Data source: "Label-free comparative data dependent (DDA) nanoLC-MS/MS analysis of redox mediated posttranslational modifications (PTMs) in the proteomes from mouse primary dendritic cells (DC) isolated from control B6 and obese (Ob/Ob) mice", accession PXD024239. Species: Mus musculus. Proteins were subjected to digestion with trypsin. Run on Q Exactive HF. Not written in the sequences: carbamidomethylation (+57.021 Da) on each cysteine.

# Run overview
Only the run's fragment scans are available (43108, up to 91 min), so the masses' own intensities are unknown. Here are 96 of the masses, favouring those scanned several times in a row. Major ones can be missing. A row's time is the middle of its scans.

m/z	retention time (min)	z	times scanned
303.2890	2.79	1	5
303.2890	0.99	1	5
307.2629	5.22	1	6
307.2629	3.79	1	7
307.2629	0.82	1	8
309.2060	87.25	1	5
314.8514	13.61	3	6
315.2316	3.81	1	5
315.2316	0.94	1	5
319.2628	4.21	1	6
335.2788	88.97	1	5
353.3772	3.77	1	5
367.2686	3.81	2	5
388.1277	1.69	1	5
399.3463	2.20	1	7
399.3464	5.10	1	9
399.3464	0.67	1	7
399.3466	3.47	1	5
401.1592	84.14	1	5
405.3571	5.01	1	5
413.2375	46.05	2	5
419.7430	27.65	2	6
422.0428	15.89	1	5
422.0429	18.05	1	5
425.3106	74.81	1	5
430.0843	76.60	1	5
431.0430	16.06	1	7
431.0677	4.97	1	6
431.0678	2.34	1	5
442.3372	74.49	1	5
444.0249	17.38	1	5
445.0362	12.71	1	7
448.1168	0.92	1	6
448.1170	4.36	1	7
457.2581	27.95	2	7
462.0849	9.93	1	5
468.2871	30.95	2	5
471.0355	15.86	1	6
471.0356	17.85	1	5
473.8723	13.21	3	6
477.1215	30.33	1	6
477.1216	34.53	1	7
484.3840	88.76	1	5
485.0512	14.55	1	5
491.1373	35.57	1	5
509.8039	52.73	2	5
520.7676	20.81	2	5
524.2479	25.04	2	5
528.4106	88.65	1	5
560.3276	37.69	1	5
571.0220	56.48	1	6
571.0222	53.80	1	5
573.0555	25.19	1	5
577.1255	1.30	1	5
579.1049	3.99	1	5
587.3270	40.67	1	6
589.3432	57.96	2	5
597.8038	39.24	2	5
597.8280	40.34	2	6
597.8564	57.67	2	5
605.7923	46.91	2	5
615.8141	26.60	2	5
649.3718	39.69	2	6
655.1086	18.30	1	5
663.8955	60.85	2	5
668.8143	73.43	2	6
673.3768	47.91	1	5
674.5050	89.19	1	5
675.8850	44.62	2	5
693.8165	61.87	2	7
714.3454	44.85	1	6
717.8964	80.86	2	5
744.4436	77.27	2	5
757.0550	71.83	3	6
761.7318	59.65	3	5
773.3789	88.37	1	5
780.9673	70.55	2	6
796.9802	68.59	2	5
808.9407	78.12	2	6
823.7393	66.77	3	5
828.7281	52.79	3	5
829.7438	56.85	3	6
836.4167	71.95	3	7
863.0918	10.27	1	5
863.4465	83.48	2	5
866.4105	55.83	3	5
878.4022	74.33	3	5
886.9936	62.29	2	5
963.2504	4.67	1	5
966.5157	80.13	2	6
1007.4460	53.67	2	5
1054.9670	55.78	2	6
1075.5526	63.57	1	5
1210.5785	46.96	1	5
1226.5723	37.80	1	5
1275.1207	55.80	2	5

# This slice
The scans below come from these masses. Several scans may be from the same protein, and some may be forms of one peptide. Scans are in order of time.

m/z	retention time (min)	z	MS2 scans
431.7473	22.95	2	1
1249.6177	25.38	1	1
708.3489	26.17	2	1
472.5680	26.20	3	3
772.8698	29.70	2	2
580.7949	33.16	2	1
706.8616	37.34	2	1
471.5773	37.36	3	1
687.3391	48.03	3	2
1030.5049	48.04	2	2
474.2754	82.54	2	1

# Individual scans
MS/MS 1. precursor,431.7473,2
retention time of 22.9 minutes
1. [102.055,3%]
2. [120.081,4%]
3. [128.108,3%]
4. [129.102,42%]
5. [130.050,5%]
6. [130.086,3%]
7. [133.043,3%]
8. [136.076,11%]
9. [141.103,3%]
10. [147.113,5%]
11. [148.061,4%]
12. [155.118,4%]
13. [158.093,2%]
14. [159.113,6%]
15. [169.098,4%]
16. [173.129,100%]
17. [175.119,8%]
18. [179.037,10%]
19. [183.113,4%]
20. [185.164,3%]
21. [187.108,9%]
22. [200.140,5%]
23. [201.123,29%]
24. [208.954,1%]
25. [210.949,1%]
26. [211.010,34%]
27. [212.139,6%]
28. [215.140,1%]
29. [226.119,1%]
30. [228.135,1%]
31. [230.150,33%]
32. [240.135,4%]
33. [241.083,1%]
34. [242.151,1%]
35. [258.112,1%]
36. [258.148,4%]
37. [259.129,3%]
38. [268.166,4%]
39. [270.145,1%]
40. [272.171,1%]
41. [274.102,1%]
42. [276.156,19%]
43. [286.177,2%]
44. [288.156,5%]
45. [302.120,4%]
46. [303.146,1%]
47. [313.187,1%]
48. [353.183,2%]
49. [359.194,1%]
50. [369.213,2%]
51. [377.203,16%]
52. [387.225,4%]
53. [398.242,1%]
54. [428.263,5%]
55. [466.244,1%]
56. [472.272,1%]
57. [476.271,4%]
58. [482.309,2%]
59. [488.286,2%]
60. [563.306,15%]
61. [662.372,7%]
Likeliest peptide: SLVSVTKE
Est. probability: 99%
Source protein: Heat shock protein HSP 90-beta (Hsp90ab1, P11499)
What each peak is: imm(E) 102.06; y_1-H2O 130.05; y_1 148.06; int. VS-CO 159.11; int. VS-H2O 169.10; a_2 173.13; b_2-H2O 183.11; int. VS 187.11; b_2 201.12; int. TK-H2O 212.14; int. TK 230.15; y_2-H2O 258.15; y_2-NH3 259.13; int. VSV-H2O 268.17; int. SVT-H2O 270.15; y_2 276.16; int. VSV 286.18; int. SVT 288.16; y_3-H2O 359.19; b_4-H2O 369.21; y_3 377.20; b_4 387.23; y_4 476.27; y_5 563.31; y_6 662.37

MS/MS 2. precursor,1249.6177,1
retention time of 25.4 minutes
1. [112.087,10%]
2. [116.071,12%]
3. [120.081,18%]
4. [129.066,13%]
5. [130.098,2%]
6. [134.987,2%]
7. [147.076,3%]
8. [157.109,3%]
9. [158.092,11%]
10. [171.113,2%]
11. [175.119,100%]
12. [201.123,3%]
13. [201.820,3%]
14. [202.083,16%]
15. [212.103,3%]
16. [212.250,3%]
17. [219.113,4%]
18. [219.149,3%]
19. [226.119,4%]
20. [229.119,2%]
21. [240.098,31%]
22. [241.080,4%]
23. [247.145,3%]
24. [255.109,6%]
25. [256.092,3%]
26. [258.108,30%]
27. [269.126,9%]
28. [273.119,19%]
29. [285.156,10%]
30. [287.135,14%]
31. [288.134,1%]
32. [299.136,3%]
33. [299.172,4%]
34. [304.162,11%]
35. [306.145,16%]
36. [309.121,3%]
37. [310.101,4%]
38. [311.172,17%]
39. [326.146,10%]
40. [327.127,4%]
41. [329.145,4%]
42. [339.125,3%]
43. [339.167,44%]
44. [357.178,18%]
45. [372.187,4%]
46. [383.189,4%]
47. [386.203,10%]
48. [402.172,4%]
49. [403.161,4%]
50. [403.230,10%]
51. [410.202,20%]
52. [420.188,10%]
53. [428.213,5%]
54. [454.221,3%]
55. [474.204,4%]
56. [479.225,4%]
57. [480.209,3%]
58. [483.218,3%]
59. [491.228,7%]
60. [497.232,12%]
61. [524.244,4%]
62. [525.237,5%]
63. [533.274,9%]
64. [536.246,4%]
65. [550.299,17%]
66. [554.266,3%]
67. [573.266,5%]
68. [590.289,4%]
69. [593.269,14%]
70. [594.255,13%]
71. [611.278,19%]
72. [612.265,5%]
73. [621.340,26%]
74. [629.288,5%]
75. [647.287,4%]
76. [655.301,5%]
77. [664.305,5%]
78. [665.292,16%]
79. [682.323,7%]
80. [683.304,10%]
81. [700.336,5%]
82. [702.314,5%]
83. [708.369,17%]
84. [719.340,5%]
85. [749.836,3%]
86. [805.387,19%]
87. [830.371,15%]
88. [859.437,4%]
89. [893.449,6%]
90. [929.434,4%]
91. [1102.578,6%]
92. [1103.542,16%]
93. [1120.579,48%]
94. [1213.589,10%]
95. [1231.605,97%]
Likeliest peptide: EQVANSAFVER
Est. probability: 99%
Source protein: Heat shock protein HSP 90-beta (Hsp90ab1, P11499)
What each peak is: imm(R-NH3) 112.09; imm(F) 120.08; y_1-H2O 157.11; int. VA 171.11; y_1 175.12; int. VE-CO 201.12; int. NS 202.08; int. AF 219.11; int. FV-CO 219.15; int. VE 229.12; int. FV 247.15; int. ANS-H2O 255.11; b_2 258.11; int. ANS 273.12; int. VAN 285.16; int. SAF-H2O 288.13; int. QVA 299.17; y_2 304.16; int. SAF 306.15; b_3 357.18; int. VANS 372.19; y_3 403.23; int. NSAF 420.19; b_4 428.21; b_5-H2O 524.24; b_5-NH3 525.24; y_4 550.30; b_6-H2O 611.28; b_6-NH3 612.27; y_5 621.34; b_6 629.29; b_7-H2O 682.32; b_7-NH3 683.30; b_7 700.34; y_6 708.37; y_7-NH3 805.39; b_8-NH3 830.37; y_8 893.45; b_9-NH3 929.43; y_10-H2O 1102.58; y_10-NH3 1103.54; y_10 1120.58; precursor-H2O 1231.61

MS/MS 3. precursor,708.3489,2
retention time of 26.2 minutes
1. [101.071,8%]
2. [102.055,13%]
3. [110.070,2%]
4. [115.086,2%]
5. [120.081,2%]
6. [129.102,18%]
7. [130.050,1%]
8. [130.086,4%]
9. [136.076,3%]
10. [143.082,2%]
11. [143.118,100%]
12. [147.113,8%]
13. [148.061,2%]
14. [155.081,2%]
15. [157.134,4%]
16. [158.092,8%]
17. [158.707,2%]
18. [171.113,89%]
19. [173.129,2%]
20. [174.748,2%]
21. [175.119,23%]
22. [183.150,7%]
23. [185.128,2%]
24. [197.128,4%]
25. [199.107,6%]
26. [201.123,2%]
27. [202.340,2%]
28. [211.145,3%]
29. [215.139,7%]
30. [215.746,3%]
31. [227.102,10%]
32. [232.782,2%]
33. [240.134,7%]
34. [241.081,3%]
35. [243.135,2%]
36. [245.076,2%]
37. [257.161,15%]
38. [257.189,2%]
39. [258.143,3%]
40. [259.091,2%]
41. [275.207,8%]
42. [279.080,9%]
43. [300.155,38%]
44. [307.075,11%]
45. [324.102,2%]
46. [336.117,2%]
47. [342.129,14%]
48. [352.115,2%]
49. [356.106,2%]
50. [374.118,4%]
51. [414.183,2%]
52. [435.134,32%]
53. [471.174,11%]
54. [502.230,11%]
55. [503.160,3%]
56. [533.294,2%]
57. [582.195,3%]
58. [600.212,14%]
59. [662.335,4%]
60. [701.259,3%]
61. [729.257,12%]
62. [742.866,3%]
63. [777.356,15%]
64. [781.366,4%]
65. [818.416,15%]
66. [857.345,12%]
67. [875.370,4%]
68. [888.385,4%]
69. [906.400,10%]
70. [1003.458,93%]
Likeliest peptide: GLELPEDEEEKK
Est. probability: 99%
Source protein: Heat shock protein HSP 90-beta (Hsp90ab1, P11499) (or a close relative)
What each peak is: imm(E) 102.06; y_1-H2O 129.10; y_1-NH3 130.09; a_2 143.12; y_1 147.11; b_2 171.11; int. LP-CO 183.15; int. PE-CO 199.11; int. LP 211.15; int. LE-CO 215.14; int. PE 227.10; int. EK-H2O 240.13; int. EE-H2O 241.08; int. LE 243.14; int. ED 245.08; int. EK 258.14; int. EE 259.09; y_2 275.21; b_3 300.16; int. PED 342.13; int. EDE-H2O 356.11; int. EDE 374.12; int. PEDE 471.17; y_8²⁺ 502.23; int. EDEE 503.16; y_4 533.29; int. PEDEE 600.21; y_5 662.34; int. PEDEEE 729.26; y_6 777.36; y_7-H2O 888.39; y_7 906.40; y_8 1003.46

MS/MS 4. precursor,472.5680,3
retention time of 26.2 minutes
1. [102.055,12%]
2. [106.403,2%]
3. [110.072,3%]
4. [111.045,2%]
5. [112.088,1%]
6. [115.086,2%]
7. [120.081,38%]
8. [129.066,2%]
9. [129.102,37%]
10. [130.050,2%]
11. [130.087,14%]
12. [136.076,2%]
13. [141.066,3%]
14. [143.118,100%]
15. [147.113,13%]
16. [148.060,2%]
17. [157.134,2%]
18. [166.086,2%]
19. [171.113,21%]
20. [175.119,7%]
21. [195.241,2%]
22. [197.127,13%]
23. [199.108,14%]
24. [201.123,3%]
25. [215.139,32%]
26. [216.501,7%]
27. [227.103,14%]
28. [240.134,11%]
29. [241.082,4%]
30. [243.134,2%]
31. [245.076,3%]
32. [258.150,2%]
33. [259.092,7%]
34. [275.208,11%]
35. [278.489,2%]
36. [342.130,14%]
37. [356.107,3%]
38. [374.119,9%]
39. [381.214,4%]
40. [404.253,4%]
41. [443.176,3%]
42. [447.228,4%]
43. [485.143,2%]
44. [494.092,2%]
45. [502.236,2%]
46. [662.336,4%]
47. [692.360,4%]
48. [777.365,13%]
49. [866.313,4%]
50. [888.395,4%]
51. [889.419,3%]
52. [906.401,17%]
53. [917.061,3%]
The same neutral mass as scan 3, at another charge and at about the same time. Shared peaks include that scan's b_2, y_1, y_2, y_5, y_6, y_7 and y_8²⁺.
Likeliest peptide: GLELPEDEEEKK
Est. probability: 99%
Source protein: Heat shock protein HSP 90-beta (Hsp90ab1, P11499) (or a close relative)
What each peak is: imm(E) 102.06; y_1-H2O 129.10; y_1-NH3 130.09; a_2 143.12; y_1 147.11; b_2 171.11; int. PE-CO 199.11; int. LE-CO 215.14; int. PE 227.10; int. EE-H2O 241.08; int. LE 243.13; int. ED 245.08; int. EE 259.09; y_2 275.21; int. PED 342.13; int. EDE-H2O 356.11; int. EDE 374.12; y_3 404.25; y_8²⁺ 502.24; y_5 662.34; y_6 777.37; y_7-H2O 888.40; y_7 906.40

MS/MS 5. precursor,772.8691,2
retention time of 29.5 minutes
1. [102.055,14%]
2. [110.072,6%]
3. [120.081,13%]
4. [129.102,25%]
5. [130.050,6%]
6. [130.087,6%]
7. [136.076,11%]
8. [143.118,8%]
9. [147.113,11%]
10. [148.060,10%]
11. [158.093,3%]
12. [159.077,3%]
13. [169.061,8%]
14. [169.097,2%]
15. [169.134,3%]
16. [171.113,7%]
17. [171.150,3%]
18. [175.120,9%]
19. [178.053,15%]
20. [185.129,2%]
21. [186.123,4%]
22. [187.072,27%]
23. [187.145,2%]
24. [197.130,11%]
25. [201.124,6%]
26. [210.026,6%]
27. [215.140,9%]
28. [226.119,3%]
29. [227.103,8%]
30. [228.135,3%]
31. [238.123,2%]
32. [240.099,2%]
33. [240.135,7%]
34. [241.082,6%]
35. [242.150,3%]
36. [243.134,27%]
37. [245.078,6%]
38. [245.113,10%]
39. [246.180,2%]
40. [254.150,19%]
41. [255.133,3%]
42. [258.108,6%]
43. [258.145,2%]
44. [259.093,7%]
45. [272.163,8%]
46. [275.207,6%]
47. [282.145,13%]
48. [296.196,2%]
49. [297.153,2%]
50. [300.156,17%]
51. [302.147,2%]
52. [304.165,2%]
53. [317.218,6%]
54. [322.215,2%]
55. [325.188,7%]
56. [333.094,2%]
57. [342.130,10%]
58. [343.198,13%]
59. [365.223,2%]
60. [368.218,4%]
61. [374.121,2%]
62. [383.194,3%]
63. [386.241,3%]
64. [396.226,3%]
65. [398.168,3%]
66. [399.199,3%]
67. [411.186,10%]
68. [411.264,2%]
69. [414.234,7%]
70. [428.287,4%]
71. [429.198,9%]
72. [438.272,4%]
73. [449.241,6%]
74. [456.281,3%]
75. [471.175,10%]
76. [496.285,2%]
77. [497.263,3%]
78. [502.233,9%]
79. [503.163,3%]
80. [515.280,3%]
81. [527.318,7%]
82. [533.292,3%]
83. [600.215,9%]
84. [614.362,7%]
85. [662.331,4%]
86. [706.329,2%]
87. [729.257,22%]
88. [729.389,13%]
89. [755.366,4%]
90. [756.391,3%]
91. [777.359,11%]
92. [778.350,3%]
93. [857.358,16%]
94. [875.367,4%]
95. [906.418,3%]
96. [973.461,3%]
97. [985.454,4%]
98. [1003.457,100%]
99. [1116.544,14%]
Against scan 3, this peptide measures about 129.04 Da heavier. Shared peaks include scan 3's y_1, y_2, y_4, y_5, y_6, y_8 and y_8²⁺. Shifted by that mass: that scan's b_2 to 300.16 (b_3 here), b_3 to 429.20 (b_4 here).
Likeliest peptide: EGLELPEDEEEKK
Est. probability: 99%
Source protein: Heat shock protein HSP 90-beta (Hsp90ab1, P11499) (or a close relative)
What each peak is: a_1 102.06; y_1-H2O 129.10; y_1-NH3 130.09; y_1 147.11; a_2 159.08; b_2-H2O 169.06; b_2 187.07; a_3 272.16; y_2 275.21; b_3-H2O 282.15; b_3 300.16; int. PED 342.13; int. EDE 374.12; y_3-H2O 386.24; b_4-H2O 411.19; b_4 429.20; int. PEDE 471.18; y_8²⁺ 502.23; int. EDEE 503.16; y_4-H2O 515.28; y_4 533.29; int. PEDEE 600.22; y_5 662.33; int. PEDEEE 729.26; y_6 777.36; y_8-H2O 985.45; y_8 1003.46; y_9 1116.54

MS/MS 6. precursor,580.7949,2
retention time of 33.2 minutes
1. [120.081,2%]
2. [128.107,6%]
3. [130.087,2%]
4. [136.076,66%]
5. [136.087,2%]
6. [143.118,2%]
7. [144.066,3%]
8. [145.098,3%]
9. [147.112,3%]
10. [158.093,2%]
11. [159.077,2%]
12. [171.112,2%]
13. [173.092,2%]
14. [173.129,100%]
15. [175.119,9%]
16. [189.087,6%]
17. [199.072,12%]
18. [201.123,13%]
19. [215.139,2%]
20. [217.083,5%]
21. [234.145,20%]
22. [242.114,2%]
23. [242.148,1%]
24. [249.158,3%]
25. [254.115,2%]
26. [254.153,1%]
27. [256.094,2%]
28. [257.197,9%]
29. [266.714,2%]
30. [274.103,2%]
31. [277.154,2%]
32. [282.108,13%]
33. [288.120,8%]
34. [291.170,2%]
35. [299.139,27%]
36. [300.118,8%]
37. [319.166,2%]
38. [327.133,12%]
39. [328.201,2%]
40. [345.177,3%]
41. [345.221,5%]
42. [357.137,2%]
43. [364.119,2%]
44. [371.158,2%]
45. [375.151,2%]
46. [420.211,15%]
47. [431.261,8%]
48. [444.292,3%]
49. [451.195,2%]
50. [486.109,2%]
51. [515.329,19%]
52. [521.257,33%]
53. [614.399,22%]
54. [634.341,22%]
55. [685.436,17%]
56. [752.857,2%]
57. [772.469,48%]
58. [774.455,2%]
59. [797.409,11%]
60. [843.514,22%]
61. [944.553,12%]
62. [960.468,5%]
Likeliest peptide: SIYYITGESK
Est. probability: 99%
Source protein: Heat shock protein HSP 90-beta (Hsp90ab1, P11499)
What each peak is: y_1-NH3 130.09; imm(Y) 136.08; y_1 147.11; int. TG 159.08; a_2 173.13; b_2 201.12; int. IT 215.14; y_2 234.15; int. IY-CO 249.16; int. GES-H2O 256.09; int. GES 274.10; int. IY 277.15; int. TGE 288.12; int. YY-CO 299.14; int. YY 327.13; y_3-H2O 345.18; int. TGES 375.15; y_4 420.21; y_5 521.26; y_6 634.34; y_7 797.41; y_8 960.47
Probable second peptide in the scan: DTTASAVAVGLR [z=2] - y_1 175.12; b_2 217.08; y_4 444.29; y_5 515.33; y_6 614.40; y_7 685.44; y_8 772.47; y_10 944.55

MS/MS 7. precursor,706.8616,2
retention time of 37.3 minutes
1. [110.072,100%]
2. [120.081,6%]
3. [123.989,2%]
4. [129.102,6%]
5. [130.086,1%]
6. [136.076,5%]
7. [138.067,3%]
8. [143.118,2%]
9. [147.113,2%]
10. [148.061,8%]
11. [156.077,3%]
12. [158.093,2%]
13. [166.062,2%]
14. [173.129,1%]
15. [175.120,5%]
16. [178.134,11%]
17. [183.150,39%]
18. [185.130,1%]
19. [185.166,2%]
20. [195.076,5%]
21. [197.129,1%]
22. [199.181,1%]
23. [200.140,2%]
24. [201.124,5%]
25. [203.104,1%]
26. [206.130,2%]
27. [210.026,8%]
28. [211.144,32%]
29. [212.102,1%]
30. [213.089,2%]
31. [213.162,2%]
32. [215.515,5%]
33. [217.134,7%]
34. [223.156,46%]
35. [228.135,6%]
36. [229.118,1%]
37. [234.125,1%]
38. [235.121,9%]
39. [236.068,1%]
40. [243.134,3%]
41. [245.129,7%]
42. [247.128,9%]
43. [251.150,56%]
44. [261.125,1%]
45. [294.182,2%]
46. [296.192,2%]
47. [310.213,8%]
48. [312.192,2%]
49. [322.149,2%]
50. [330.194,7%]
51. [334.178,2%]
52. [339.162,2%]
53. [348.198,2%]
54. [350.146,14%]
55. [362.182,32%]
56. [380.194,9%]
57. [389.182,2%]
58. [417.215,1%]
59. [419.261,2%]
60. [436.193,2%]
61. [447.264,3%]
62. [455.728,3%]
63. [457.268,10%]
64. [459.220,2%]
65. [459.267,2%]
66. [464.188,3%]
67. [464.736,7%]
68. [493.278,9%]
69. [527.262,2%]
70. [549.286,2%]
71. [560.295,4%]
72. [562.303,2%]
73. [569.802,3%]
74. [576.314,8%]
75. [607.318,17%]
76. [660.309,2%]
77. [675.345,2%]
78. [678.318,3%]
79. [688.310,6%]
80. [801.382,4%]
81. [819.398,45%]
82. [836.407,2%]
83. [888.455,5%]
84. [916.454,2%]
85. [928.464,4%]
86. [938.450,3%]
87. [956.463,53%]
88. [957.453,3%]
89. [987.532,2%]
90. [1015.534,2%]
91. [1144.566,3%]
Likeliest peptide: HLEINPDHPIVE
Est. probability: 99%
Source protein: Heat shock protein HSP 90-beta (Hsp90ab1, P11499)
What each peak is: imm(H) 110.07; y_1 148.06; int. PI-CO 183.15; int. IV-CO 185.17; int. IN-CO 200.14; int. PI 211.14; int. NP 212.10; int. PD 213.09; int. IV 213.16; a_2 223.16; int. IN 228.14; y_2-H2O 229.12; int. HP 235.12; int. LE 243.13; y_2 247.13; b_2 251.15; int. PIV 310.21; int. PDH 350.15; b_3-H2O 362.18; b_3 380.19; y_4 457.27; int. NPDH 464.19; b_4 493.28; b_9²⁺ 527.26; y_5-H2O 576.31; b_5 607.32; b_7-H2O 801.38; b_7 819.40; a_8 928.46; b_8-H2O 938.45; b_8 956.46; y_9-H2O 1015.53; y_10-H2O 1144.57

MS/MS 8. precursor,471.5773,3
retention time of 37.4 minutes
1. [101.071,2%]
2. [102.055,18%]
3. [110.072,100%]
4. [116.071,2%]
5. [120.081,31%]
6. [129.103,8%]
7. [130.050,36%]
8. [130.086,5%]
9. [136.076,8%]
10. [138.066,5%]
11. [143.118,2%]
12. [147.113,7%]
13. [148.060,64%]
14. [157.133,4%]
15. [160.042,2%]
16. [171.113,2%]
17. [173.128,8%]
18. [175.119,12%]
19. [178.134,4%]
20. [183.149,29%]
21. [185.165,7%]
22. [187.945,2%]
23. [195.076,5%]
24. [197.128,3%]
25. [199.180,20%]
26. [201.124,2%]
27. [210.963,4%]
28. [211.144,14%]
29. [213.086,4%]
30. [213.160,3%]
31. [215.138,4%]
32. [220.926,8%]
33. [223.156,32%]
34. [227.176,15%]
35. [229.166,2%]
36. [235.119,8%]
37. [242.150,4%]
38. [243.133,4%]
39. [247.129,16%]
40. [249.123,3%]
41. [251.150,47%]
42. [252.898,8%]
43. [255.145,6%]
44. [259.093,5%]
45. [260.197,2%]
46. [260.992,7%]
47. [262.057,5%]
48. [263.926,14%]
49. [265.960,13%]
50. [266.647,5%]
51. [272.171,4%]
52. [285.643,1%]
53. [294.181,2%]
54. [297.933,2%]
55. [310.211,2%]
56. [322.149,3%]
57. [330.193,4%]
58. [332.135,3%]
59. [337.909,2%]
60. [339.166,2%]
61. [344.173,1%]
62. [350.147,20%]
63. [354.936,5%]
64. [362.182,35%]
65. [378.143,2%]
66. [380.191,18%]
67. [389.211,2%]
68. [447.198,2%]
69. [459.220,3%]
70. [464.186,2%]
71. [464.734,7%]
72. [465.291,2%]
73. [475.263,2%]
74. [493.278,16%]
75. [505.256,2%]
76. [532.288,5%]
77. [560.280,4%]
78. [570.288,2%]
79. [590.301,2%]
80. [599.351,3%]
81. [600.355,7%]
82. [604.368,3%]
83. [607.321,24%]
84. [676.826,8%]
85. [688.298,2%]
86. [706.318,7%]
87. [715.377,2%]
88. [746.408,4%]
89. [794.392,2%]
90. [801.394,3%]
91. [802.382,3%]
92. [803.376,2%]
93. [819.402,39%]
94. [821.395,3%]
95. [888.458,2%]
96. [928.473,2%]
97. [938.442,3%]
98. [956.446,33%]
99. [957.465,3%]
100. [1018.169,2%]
The same neutral mass as scan 7, in a different charge state and at about the same time. Shared peaks include scan 7's b_2, b_3, b_4, b_5, b_7, y_1 and y_2.
Likeliest peptide: HLEINPDHPIVE
Est. probability: 99%
Source protein: Heat shock protein HSP 90-beta (Hsp90ab1, P11499)
What each peak is: imm(E) 102.06; imm(H) 110.07; y_1-H2O 130.05; y_1 148.06; int. PI-CO 183.15; int. IV-CO 185.17; int. PI 211.14; int. PD 213.09; int. IV 213.16; int. LE-CO 215.14; a_2 223.16; int. HP 235.12; int. LE 243.13; y_2 247.13; b_2 251.15; int. PIV 310.21; b_6-NH3²⁺ 344.17; int. PDH 350.15; b_3-H2O 362.18; b_3 380.19; int. PDHP 447.20; int. NPDH 464.19; b_4-H2O 475.26; b_4 493.28; int. PDHPI 560.28; b_5-NH3 590.30; b_5 607.32; b_7-H2O 801.39; b_7-NH3 802.38; b_7 819.40; b_8-H2O 938.44

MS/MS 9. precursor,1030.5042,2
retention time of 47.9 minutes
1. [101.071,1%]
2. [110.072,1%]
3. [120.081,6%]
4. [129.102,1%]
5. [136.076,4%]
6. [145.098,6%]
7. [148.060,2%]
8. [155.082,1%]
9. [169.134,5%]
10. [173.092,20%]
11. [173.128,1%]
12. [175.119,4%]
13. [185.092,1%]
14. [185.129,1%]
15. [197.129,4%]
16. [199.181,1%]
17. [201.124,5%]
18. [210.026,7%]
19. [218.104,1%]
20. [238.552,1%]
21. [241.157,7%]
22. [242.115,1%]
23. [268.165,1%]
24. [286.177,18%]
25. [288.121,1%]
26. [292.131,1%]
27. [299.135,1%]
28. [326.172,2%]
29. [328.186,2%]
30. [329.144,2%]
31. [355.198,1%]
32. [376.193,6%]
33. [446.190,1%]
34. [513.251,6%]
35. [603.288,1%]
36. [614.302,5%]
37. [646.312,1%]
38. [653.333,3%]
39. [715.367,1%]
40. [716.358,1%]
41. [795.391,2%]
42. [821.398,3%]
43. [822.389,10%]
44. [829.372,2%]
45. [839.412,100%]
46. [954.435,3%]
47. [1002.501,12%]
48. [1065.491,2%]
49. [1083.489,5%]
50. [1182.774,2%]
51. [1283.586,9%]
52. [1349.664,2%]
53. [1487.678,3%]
Likeliest peptide: TALLSSGFSLEDPQTHSNR
Est. probability: 99%
Source protein: Heat shock protein HSP 90-beta (Hsp90ab1, P11499)
What each peak is: imm(Q) 101.07; imm(H) 110.07; imm(F) 120.08; a_2 145.10; b_2-H2O 155.08; b_2 173.09; int. LS-CO 173.13; y_1 175.12; int. AL 185.13; int. LS 201.12; b_3-H2O 268.17; b_3 286.18; int. SGF 292.13; y_3 376.19; y_4 513.25; y_5 614.30; y_7-H2O 821.40; y_7-NH3 822.39; y_7 839.41; y_8 954.44; y_9 1083.49; y_11 1283.59; y_13 1487.68

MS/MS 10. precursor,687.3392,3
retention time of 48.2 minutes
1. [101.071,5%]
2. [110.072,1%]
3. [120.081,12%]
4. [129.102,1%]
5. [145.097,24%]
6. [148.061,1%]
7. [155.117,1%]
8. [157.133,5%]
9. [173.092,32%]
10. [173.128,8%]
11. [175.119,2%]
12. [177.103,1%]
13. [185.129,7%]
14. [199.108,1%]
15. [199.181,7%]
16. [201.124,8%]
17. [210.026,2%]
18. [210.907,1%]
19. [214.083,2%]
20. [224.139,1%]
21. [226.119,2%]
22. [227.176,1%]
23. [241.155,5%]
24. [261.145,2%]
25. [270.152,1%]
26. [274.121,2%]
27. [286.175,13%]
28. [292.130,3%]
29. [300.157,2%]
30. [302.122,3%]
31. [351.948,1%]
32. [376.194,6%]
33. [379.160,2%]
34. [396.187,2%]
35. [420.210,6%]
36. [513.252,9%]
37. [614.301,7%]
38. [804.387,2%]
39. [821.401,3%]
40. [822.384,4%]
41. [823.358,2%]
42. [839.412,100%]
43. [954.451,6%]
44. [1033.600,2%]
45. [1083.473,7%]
Same neutral mass as scan 9, in a different charge state and at about the same time. The peaks in common include scan 9's b_2, b_3, y_1, y_3, y_4, y_5, y_7 and y_9.
Likeliest peptide: TALLSSGFSLEDPQTHSNR
Est. probability: 99%
Source protein: Heat shock protein HSP 90-beta (Hsp90ab1, P11499)
What each peak is: imm(Q) 101.07; imm(H) 110.07; imm(F) 120.08; a_2 145.10; int. AL-CO 157.13; b_2 173.09; int. LS-CO 173.13; y_1 175.12; int. AL 185.13; int. LL-CO 199.18; int. LS 201.12; int. PQ 226.12; int. LL 227.18; int. SGF-H2O 274.12; b_3 286.18; int. SGF 292.13; y_3 376.19; int. SSGF 379.16; y_7²⁺ 420.21; y_4 513.25; y_5 614.30; y_7-H2O 821.40; y_7-NH3 822.38; y_7 839.41; y_9 1083.47

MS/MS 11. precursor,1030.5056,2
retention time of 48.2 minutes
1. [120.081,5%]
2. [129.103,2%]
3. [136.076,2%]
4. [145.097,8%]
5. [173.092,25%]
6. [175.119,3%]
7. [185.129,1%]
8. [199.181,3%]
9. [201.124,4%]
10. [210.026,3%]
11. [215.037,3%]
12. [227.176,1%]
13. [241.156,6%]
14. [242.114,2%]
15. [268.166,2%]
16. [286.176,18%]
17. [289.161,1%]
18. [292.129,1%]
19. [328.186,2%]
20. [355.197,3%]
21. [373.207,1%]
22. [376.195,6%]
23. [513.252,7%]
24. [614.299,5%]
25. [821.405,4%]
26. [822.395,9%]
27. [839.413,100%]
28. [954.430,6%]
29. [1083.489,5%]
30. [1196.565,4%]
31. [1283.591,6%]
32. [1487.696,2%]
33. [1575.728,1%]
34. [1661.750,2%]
Same neutral mass as scan 10, at another charge and at about the same time. Recurring here: scan 10's b_2, b_3, y_1, y_3, y_4, y_5, y_7 and y_9.
Likeliest peptide: TALLSSGFSLEDPQTHSNR
Est. probability: 99%
Source protein: Heat shock protein HSP 90-beta (Hsp90ab1, P11499)
What each peak is: imm(F) 120.08; a_2 145.10; b_2 173.09; y_1 175.12; int. AL 185.13; int. LL-CO 199.18; int. LS 201.12; int. LL 227.18; b_3-H2O 268.17; b_3 286.18; y_2 289.16; int. SGF 292.13; y_3 376.20; y_4 513.25; y_5 614.30; y_7-H2O 821.41; y_7 839.41; y_8 954.43; y_9 1083.49; y_10 1196.57; y_11 1283.59; y_13 1487.70; y_15 1661.75

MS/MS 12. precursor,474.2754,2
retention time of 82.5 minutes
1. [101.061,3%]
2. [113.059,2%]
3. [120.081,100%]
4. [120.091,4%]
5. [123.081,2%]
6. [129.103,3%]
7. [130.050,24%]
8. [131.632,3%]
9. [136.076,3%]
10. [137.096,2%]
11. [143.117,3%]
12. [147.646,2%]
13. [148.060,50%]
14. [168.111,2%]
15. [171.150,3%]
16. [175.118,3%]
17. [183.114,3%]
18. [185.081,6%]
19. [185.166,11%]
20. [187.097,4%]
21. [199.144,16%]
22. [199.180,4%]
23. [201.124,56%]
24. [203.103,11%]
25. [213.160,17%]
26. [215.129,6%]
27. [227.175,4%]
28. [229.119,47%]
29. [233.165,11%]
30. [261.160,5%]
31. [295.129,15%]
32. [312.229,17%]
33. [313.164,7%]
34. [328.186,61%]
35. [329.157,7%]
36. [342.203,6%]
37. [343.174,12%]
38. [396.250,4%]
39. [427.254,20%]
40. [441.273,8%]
Likeliest peptide: DLVVLLFE
Est. probability: 95%
Source protein: Heat shock protein HSP 90-beta (Hsp90ab1, P11499)
What each peak is: imm(F) 120.08; y_1-H2O 130.05; y_1 148.06; int. VV-CO 171.15; int. LV-CO 185.17; int. VV 199.14; int. LL-CO 199.18; a_2 201.12; int. LV 213.16; int. LL 227.18; b_2 229.12; int. LF-CO 233.17; int. LF 261.16; y_2 295.13; int. LVV 312.23; b_3 328.19; b_4 427.25

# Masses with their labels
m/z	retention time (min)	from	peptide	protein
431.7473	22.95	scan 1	SLVSVTKE	Hsp90ab1
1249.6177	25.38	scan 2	EQVANSAFVER	Hsp90ab1
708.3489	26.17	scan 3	GLELPEDEEEKK	Hsp90ab1 (or a close relative)
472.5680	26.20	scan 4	GLELPEDEEEKK	Hsp90ab1 (or a close relative)
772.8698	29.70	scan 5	EGLELPEDEEEKK	Hsp90ab1 (or a close relative)
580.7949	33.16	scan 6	SIYYITGESK	Hsp90ab1
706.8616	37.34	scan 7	HLEINPDHPIVE	Hsp90ab1
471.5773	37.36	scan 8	HLEINPDHPIVE	Hsp90ab1
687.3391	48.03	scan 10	TALLSSGFSLEDPQTHSNR	Hsp90ab1
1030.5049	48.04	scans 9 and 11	TALLSSGFSLEDPQTHSNR	Hsp90ab1
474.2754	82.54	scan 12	DLVVLLFE	Hsp90ab1

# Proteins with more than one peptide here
- Scans 1, 2, 3, 4, 5, 6, 7, 8, 9, 10, 11 and 12: 8 peptides of Heat shock protein HSP 90-beta (Hsp90ab1, P11499). These scans cover residues 482-502, 532-551, 625-636 and 653-679 of its 724 residues. 2 of the peptides could also come from a close relative.